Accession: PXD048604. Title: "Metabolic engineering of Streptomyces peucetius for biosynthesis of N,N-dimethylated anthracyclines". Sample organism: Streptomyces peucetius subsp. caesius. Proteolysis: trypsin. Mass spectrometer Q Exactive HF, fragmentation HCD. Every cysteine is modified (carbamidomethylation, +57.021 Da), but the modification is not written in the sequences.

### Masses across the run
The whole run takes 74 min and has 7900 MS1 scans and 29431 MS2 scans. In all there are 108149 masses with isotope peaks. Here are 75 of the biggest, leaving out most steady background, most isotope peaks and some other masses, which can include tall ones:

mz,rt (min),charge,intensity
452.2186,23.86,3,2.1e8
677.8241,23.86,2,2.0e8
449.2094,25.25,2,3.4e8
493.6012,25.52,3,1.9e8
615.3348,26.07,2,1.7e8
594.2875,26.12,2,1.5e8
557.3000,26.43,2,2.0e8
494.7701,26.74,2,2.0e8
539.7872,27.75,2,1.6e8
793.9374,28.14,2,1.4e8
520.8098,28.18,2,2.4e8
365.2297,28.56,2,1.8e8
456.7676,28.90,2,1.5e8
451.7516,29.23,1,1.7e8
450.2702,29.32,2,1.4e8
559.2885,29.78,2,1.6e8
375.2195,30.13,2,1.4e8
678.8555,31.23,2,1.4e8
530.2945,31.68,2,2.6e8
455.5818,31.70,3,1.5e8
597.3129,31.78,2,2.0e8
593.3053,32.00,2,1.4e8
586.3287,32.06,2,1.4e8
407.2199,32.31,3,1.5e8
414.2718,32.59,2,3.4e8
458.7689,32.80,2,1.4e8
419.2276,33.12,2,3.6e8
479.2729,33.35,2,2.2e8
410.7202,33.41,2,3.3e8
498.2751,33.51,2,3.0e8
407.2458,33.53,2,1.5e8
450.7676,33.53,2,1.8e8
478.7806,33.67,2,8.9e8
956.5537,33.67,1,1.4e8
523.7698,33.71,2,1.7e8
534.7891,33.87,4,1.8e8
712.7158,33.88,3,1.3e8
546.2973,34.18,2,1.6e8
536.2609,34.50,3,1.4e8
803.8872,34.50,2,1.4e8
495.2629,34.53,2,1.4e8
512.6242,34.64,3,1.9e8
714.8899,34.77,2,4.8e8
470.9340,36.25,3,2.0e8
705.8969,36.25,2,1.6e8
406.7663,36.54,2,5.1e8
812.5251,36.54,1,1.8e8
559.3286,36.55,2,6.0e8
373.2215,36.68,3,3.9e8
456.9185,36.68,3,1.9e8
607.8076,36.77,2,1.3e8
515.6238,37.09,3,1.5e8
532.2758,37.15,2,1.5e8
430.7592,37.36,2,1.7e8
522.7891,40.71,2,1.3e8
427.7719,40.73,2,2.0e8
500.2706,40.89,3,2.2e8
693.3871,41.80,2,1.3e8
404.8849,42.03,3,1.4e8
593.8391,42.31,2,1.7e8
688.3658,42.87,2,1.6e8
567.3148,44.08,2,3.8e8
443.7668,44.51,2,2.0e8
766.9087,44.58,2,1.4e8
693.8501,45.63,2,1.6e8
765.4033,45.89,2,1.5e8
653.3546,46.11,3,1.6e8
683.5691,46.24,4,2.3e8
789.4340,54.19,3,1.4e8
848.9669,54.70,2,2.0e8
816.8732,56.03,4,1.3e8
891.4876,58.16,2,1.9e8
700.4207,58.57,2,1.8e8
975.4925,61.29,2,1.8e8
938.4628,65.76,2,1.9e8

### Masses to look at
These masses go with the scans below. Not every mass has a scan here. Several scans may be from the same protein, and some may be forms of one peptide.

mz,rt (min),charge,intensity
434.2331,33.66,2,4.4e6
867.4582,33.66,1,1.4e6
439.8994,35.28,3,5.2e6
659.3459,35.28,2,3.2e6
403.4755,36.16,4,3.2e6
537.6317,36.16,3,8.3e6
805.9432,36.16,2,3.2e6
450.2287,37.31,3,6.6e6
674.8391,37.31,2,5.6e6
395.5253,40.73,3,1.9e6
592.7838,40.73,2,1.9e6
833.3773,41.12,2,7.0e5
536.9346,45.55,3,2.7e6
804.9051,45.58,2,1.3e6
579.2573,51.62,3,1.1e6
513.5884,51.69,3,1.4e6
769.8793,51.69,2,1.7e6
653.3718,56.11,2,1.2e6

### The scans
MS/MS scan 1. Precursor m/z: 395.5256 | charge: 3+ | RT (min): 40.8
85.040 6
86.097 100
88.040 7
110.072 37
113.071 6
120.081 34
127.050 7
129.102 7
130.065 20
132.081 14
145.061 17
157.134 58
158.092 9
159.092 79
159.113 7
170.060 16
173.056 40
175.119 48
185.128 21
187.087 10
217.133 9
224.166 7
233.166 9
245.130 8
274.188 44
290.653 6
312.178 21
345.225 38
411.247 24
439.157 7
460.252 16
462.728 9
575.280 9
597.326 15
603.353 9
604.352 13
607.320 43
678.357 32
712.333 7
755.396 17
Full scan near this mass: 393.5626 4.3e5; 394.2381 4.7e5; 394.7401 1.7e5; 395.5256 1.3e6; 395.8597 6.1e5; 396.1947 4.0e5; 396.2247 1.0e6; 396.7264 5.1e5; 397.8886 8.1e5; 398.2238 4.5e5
Peak annotations: {"y1 +R": 175.119, "y2 +H": 312.178, "y3 +V": 411.247, "y4 +W": 597.326, "y6 +GT": 755.396, "b2 +DG": 173.056, "y1-NH3": 158.092, "y4-NH3^2+": 290.653, "y7-NH3^2+": 462.728, "a1": 88.040, "a2": 145.061, "immonium H": 110.072, "immonium W": 159.092}
Matches: {"DGAWGTWVHR": "99%"}

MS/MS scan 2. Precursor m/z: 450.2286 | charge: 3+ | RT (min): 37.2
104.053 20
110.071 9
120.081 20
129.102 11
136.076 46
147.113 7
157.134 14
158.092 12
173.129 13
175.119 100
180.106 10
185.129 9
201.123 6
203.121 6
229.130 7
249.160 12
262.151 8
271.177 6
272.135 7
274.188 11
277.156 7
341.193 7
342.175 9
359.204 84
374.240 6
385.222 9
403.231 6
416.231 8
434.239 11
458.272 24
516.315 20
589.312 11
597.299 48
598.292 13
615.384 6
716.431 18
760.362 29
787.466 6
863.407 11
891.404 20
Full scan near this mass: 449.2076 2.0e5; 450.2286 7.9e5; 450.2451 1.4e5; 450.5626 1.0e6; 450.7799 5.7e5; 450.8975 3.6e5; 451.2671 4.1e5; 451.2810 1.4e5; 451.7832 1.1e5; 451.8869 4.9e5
Peak annotations: {"y1 +R": 175.119, "y2 +S": 262.151, "y3 +P": 359.204, "y3^2+": 180.106, "y4 +V": 458.272, "y5 +M": 589.312, "b2 +DR": 272.135, "b3 +L": 385.222, "b5 +PD": 597.299, "b6 +Y": 760.362, "b7 +M": 891.404, "y1-NH3": 158.092, "y3-H2O": 341.193, "y3-NH3": 342.175, "a7": 863.407, "immonium M": 104.053, "immonium Y": 136.076}
Matches: {"DRLPDYMVPSR": "99%"}

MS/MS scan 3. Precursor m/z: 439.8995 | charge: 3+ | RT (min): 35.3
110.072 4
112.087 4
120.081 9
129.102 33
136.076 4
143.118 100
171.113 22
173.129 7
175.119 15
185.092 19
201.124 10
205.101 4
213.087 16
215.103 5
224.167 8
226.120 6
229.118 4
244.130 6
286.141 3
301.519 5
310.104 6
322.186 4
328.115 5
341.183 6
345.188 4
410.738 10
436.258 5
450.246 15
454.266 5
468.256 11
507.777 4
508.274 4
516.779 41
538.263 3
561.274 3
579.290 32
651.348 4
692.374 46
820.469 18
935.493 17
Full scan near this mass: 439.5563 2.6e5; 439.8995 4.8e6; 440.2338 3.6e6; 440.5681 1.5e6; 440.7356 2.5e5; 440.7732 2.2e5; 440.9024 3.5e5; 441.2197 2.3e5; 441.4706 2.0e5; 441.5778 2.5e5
Peak annotations: {"y1 +R": 175.119, "y2 +F": 322.186, "y3 +Q": 450.246, "y4 +E": 579.290, "y5 +L": 692.374, "y6 +K": 820.469, "y6^2+": 410.738, "y7 +D": 935.493, "y7^2+": 468.256, "y8^2+ +P": 516.779, "b2 +AV": 171.113, "b3 +D": 286.141, "y4-H2O": 561.274, "y8-H2O^2+": 507.777, "a2": 143.118, "internal DP-CO": 185.092, "internal DP": 213.087, "internal VD": 215.103, "internal DK": 244.130, "internal DPD": 328.115, "internal PDK": 341.183, "internal PDKL": 454.266, "immonium R-NH3": 112.087, "immonium F": 120.081, "y8-H2O^2+ M+1": 508.274}
Matches: {"AVDPDKLEQFR": "99%"}

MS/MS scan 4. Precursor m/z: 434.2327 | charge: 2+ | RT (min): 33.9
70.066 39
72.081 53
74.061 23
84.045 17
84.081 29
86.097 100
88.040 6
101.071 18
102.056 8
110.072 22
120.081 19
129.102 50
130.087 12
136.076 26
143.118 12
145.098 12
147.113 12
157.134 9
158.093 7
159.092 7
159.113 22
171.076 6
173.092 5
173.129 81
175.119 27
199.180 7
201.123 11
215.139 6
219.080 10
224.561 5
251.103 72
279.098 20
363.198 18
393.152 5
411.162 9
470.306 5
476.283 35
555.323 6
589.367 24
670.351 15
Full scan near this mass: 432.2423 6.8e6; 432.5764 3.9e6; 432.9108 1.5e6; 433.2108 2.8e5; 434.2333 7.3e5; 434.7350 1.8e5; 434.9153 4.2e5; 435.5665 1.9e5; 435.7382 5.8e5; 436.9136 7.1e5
Peak annotations: {"y1 +R": 175.119, "y3 +TS": 363.198, "y4 +L": 476.283, "y5 +L": 589.367, "b2 +DY": 279.098, "y1-NH3": 158.093, "a1": 88.040, "a2": 251.103, "immonium T": 74.061, "immonium L/I": 86.097, "immonium Y": 136.076}
Matches: {"DYLLTSR": "95%"}

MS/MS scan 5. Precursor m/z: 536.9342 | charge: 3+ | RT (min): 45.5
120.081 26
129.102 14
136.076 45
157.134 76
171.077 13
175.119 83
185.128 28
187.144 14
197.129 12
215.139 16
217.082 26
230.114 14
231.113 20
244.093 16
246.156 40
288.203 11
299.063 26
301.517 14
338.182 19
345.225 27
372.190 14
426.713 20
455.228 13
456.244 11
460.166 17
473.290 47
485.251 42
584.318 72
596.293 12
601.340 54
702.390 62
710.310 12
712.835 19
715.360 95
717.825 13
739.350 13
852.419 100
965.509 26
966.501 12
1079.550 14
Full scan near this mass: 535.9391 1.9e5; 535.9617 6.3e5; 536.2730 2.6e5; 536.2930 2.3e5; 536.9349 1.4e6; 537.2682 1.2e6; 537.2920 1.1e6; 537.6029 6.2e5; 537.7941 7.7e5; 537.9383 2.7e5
Peak annotations: {"y1 +R": 175.119, "y2 +Y": 338.182, "y3 +F": 485.251, "y4 +V": 584.318, "y5 +M": 715.360, "y6 +H": 852.419, "y6^2+": 426.713, "y7 +L": 965.509, "y8 +N": 1079.550, "y11^2+ +TDE": 712.835, "b2 +IA": 185.128, "a2": 157.134, "internal TD": 217.082, "internal EN": 244.093, "internal TDEN": 460.166, "immonium F": 120.081, "immonium Y": 136.076}
Matches: {"IATDENLHMVFYR": "99%"}

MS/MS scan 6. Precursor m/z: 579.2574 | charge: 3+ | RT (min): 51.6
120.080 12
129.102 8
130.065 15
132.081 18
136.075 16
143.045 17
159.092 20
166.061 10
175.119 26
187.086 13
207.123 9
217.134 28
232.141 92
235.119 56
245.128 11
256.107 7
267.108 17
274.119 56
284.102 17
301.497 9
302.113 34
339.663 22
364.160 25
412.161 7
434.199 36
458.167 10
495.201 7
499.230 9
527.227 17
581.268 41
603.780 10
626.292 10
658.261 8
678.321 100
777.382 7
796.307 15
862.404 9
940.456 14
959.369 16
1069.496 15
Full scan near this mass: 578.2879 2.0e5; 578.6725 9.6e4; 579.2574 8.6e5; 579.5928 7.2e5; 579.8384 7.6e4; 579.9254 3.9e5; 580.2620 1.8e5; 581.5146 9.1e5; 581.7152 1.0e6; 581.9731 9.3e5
Peak annotations: {"y1 +R": 175.119, "y2 +G": 232.141, "y4 +SD": 434.199, "y5 +F": 581.268, "y6 +P": 678.321, "y6^2+": 339.663, "y7 +V": 777.382, "y8 +Y": 940.456, "y9 +E": 1069.496, "y10^2+ +H": 603.780, "b2 +DW": 302.113, "b6": 796.307, "b7 +Y": 959.369, "b2-H2O": 284.102, "a2": 274.119, "internal PH-CO": 207.123, "internal PF-CO": 217.134, "internal PH": 235.119, "internal PF": 245.128, "internal HE": 267.108, "internal PHE": 364.160, "internal MPHE": 495.201, "internal PHEY": 527.227, "internal PHEYV": 626.292, "immonium F": 120.080, "immonium Y": 136.075, "immonium W": 159.092}
Matches: {"DWMPHEYVPFSDGR": "99%"}

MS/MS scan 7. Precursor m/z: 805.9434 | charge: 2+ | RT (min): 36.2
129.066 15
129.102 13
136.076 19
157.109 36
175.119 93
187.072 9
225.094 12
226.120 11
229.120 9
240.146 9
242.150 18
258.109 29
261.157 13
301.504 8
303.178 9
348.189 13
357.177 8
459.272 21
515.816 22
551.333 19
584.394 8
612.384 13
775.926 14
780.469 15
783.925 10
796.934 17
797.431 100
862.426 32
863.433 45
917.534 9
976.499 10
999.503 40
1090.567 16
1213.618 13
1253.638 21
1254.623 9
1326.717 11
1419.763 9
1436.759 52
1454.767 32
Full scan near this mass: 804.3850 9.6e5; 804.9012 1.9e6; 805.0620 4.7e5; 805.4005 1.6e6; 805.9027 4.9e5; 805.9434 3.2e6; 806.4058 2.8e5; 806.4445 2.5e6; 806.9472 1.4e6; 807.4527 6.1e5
Peak annotations: {"y1 +R": 175.119, "y9": 999.503, "y11 +TI": 1213.618, "y12 +L": 1326.717, "y13 +Q": 1454.767, "b5": 612.384, "b7 +PA": 780.469, "b8 +H": 917.534, "b8^2+": 459.272, "b9^2+ +L": 515.816, "b10^2+ +A": 551.333, "b13 +YGD": 1436.759, "y1-H2O": 157.109, "b13-NH3": 1419.763, "precursor-H2O^2+": 796.934, "precursor-NH3^2+": 797.431, "internal QL": 242.150, "immonium Y": 136.076}
Matches: {"RQLTIPAHLAYGDR": "99%"}
Further peaks fit a co-eluting peptide: AGEVYNIGGGTELSNK (2+, m/z 804.89): b2 129.066, b3 258.109, y2 261.157, y3 348.189, b4 357.177, y9 862.426

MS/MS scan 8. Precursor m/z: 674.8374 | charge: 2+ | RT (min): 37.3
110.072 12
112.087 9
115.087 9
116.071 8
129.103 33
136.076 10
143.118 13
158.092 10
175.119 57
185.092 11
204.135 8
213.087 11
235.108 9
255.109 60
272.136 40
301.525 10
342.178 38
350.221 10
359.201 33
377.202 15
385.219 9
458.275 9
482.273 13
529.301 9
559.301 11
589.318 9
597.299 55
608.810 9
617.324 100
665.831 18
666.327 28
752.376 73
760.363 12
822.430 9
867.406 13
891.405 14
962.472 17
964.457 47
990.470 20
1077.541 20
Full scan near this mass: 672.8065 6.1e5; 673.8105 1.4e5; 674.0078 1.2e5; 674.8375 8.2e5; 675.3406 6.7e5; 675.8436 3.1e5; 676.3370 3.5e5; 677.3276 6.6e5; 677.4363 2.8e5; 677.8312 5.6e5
The same neutral mass as scan 2, at another charge and at about the same time. Recurring here: scan 2's b3, b5, b6, b7, y1, y3, y4 and y5.
Peak annotations: {"y1 +R": 175.119, "y3 +PS": 359.201, "y4 +V": 458.275, "y5 +M": 589.318, "y6 +Y": 752.376, "y7 +D": 867.406, "y8 +P": 964.457, "y9 +L": 1077.541, "y10^2+ +R": 617.324, "b2 +DR": 272.136, "b3 +L": 385.219, "b4 +P": 482.273, "b5 +D": 597.299, "b6 +Y": 760.363, "b7 +M": 891.405, "b8 +V": 990.470, "y1-NH3": 158.092, "y3-NH3": 342.178, "y10-NH3^2+": 608.810, "b2-NH3": 255.109, "a8": 962.472, "precursor-H2O^2+": 665.831, "precursor-NH3^2+": 666.327, "internal PS": 185.092, "internal PD": 213.087, "immonium R-NH3": 112.087, "immonium Y": 136.076}
Matches: {"DRLPDYMVPSR": "99%"}

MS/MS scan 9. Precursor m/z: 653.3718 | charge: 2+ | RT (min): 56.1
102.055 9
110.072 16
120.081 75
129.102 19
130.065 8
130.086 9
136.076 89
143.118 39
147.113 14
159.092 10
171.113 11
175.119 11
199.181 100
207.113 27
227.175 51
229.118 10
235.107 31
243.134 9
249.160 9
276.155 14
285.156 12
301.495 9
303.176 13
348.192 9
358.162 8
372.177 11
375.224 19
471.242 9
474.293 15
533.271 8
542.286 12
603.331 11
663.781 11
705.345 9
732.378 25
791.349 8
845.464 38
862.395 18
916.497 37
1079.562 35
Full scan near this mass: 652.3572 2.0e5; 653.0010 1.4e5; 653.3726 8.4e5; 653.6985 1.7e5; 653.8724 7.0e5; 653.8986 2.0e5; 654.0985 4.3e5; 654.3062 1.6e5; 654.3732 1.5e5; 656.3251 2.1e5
Peak annotations: {"y1 +K": 147.113, "y2 +E": 276.155, "y3 +V": 375.224, "y4 +V": 474.293, "y5 +E": 603.331, "y6 +E": 732.378, "y7 +L": 845.464, "y8 +A": 916.497, "y9 +Y": 1079.562, "b2 +LL": 227.175, "y1-H2O": 129.102, "y1-NH3": 130.086, "a2": 199.181, "internal YA-CO": 207.113, "internal EV": 229.118, "internal YA": 235.107, "internal LE": 243.134, "internal LYA": 348.192, "internal EEV": 358.162, "internal LEE": 372.177, "internal LEEV": 471.242, "immonium E": 102.055, "immonium Y": 136.076}
Matches: {"LLYALEEVVEK": "99%"}

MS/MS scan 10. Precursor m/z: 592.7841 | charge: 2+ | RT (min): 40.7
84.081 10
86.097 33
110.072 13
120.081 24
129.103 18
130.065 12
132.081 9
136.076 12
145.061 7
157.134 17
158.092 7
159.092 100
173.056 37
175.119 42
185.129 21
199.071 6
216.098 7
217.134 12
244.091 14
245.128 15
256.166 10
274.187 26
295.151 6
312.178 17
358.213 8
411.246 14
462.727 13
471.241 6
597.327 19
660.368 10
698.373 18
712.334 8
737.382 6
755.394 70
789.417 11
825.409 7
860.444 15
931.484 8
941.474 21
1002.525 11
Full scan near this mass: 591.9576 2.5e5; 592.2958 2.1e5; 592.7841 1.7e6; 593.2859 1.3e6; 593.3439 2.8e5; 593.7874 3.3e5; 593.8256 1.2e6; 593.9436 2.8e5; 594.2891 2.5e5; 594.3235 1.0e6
The same neutral mass as scan 1, in a different charge state and at about the same time. Recurring here: scan 1's b2, y1, y2, y3, y4 and y6.
Peak annotations: {"y1 +R": 175.119, "y2 +H": 312.178, "y3 +V": 411.246, "y4 +W": 597.327, "y5 +T": 698.373, "y6 +G": 755.394, "y7 +W": 941.474, "y7^2+": 471.241, "b2 +DG": 173.056, "b3 +A": 244.091, "y1-NH3": 158.092, "y2-NH3": 295.151, "y6-H2O": 737.382, "y7-NH3^2+": 462.727, "a2": 145.061, "a3": 216.098, "immonium H": 110.072, "immonium W": 159.092}
Matches: {"DGAWGTWVHR": "99%"}

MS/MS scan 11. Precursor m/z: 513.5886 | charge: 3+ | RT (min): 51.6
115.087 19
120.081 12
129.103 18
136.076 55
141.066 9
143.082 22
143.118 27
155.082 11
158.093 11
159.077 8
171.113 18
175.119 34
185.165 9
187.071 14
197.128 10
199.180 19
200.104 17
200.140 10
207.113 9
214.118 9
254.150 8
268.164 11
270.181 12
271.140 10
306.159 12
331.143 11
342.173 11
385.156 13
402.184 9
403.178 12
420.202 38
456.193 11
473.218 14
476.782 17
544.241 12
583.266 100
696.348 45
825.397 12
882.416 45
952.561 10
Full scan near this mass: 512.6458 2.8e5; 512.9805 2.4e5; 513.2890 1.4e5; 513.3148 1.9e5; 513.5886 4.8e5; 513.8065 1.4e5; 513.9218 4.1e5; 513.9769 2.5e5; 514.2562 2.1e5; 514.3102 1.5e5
Peak annotations: {"y1 +R": 175.119, "y2 +M": 306.159, "y3 +N": 420.202, "y4 +Y": 583.266, "y5 +I": 696.348, "y6 +E": 825.397, "y7 +G": 882.416, "b2 +AA": 143.082, "b3 +A": 214.118, "b4 +Q": 342.173, "b5 +M": 473.218, "y1-NH3": 158.093, "y3-NH3": 403.178, "b5-NH3": 456.193, "a2": 115.087, "internal IG-CO": 143.118, "internal GE-CO": 159.077, "internal IG": 171.113, "internal GE": 187.071, "internal AQ": 200.104, "internal AAQ": 271.140, "internal AQM": 331.143, "internal AAQM": 402.184, "immonium Y": 136.076}
Matches: {"AAAQMAIGEIYNMR": "99%"}

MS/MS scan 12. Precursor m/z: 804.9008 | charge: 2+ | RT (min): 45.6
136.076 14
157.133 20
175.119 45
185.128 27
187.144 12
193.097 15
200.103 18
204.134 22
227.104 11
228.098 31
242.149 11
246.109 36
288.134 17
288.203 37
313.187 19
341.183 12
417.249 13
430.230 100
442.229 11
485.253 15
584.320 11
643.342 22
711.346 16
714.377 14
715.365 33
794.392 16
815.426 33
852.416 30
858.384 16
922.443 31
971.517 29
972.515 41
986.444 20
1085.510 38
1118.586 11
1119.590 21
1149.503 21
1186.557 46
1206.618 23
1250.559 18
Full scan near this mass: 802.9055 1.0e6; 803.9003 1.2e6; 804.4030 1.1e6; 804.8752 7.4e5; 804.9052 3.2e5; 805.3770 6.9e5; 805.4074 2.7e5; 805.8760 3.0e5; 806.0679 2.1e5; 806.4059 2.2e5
The same neutral mass as scan 5, in a different charge state and at about the same time. The peaks in common include that scan's b2, y1, y3, y4, y5 and y6.
Peak annotations: {"y1 +R": 175.119, "y3 +FY": 485.253, "y4 +V": 584.320, "y5 +M": 715.365, "y6 +H": 852.416, "b2 +IA": 185.128, "a2": 157.133, "immonium Y": 136.076}
Matches: {"IATDENLHMVFYR": "99%"}
Further peaks fit a co-eluting peptide: SGTLTYQMM[Oxidation]YELR (2+, m/z 804.88): b3 246.109, y2 288.203, y3 417.249, y6 858.384, y7 986.444, y8 1149.503, y9 1250.559

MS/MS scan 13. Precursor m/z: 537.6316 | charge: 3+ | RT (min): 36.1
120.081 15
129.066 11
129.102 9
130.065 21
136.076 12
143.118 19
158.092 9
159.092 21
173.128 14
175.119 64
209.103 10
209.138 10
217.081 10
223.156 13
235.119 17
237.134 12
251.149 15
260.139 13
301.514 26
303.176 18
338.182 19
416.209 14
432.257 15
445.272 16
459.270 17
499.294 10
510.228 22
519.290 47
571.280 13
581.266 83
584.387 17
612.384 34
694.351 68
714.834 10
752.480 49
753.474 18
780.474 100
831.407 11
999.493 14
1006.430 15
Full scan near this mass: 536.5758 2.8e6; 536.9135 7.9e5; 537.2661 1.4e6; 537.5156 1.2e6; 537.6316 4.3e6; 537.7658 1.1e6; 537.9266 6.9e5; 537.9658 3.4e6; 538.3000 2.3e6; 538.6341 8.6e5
The same neutral mass as scan 7, in a different charge state and at about the same time. Recurring here: that scan's b5, b7, b8^2+, y1 and y9.
Peak annotations: {"y1 +R": 175.119, "y4 +YGD": 510.228, "y5 +A": 581.266, "y6 +L": 694.351, "y7 +H": 831.407, "y7^2+": 416.209, "y9 +PA": 999.493, "b4": 499.294, "b5 +I": 612.384, "b7 +PA": 780.474, "b8^2+ +H": 459.270, "y1-NH3": 158.092, "a5": 584.387, "a7": 752.480, "internal AH": 209.103, "internal HL-CO": 223.156, "internal HL": 251.149, "immonium Y": 136.076}
Matches: {"RQLTIPAHLAYGDR": "99%"}

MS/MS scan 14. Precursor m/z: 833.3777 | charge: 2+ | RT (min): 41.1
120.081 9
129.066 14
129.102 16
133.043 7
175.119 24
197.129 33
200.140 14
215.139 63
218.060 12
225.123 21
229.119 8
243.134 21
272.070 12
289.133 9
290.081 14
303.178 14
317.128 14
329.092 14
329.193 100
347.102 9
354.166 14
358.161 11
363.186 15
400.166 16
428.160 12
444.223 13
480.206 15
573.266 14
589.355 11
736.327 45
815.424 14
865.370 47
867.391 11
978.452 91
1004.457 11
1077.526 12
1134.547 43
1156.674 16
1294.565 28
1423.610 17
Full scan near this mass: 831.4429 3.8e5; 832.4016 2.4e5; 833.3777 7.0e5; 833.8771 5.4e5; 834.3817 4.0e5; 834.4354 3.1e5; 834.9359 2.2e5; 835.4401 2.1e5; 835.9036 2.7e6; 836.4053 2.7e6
Peak annotations: {"y1 +R": 175.119, "y3 +GP": 329.193, "y4 +D": 444.223, "y5 +E": 573.266, "y6 +Y": 736.327, "y7 +E": 865.370, "y8 +L": 978.452, "y9 +V": 1077.526, "y10 +G": 1134.547, "y11 +C": 1294.565, "y12 +E": 1423.610, "b2 +EI": 243.134, "b2-H2O": 225.123, "b3-H2O": 354.166, "a2": 215.139, "internal CG": 218.060, "internal EC-H2O": 272.070, "internal EC": 290.081, "internal CGV": 317.128, "internal ECG-H2O": 329.092, "internal ECG": 347.102, "immonium C(cam)": 133.043}
Matches: {"EIECGVLEYEDGPR": "99%"}

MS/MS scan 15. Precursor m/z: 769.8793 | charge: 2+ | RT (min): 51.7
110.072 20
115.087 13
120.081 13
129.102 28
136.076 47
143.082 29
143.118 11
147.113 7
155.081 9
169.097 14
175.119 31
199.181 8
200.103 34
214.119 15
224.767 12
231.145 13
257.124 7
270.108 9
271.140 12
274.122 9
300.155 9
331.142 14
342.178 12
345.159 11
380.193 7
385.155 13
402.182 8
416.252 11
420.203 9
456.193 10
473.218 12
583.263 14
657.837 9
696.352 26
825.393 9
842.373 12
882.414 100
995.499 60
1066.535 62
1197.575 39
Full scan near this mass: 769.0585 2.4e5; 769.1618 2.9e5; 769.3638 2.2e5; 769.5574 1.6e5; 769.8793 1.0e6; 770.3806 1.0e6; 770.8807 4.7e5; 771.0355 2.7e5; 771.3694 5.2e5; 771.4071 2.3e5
The same neutral mass as scan 11, in a different charge state and at about the same time. Recurring here: scan 11's b4, b5, y1, y3, y4, y5, y6 and y7.
Peak annotations: {"y1 +R": 175.119, "y3 +NM": 420.203, "y4 +Y": 583.263, "y5 +I": 696.352, "y6 +E": 825.393, "y7 +G": 882.414, "y8 +I": 995.499, "y9 +A": 1066.535, "y10 +M": 1197.575, "b2 +AA": 143.082, "b3 +A": 214.119, "b4 +Q": 342.178, "b5 +M": 473.218, "b5-NH3": 456.193, "a2": 115.087, "internal AQ": 200.103, "internal AAQ": 271.140, "internal IGE": 300.155, "internal AQM": 331.142, "internal AAQM": 402.182, "immonium Y": 136.076}
Matches: {"AAAQMAIGEIYNMR": "99%"}

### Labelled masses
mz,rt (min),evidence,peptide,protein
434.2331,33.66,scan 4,DYLLTSR,Acyl-ACP desaturase (A0ABY6III7)
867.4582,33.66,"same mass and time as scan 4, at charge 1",DYLLTSR,Acyl-ACP desaturase (A0ABY6III7)
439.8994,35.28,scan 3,AVDPDKLEQFR,Acyl-ACP desaturase (A0ABY6III7)
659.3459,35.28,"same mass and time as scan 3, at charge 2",AVDPDKLEQFR,Acyl-ACP desaturase (A0ABY6III7)
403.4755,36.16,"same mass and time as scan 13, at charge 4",RQLTIPAHLAYGDR,-
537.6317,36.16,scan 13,RQLTIPAHLAYGDR,-
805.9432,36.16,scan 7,RQLTIPAHLAYGDR,-
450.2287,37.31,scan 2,DRLPDYMVPSR,-
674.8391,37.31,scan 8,DRLPDYMVPSR,-
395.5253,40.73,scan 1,DGAWGTWVHR,Acyl-ACP desaturase (A0ABY6III7)
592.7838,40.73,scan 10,DGAWGTWVHR,Acyl-ACP desaturase (A0ABY6III7)
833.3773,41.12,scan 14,EIECGVLEYEDGPR,-
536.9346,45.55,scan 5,IATDENLHMVFYR,Acyl-ACP desaturase (A0ABY6III7)
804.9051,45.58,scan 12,IATDENLHMVFYR,Acyl-ACP desaturase (A0ABY6III7)
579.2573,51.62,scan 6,DWMPHEYVPFSDGR,Acyl-ACP desaturase (A0ABY6III7)
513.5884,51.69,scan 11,AAAQMAIGEIYNMR,Acyl-ACP desaturase (A0ABY6III7)
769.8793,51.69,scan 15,AAAQMAIGEIYNMR,Acyl-ACP desaturase (A0ABY6III7)
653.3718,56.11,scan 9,LLYALEEVVEK,Acyl-ACP desaturase (A0ABY6III7)

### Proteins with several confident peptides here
- Scans 1, 3, 4, 5, 6, 9, 10, 11, 12 and 15: 7 peptides of Acyl-ACP desaturase (OGH68_32470, A0ABY6III7). These scans cover residues 19-29, 40-53, 104-113, 127-144, 197-209 and 247-260 of its 325 residues.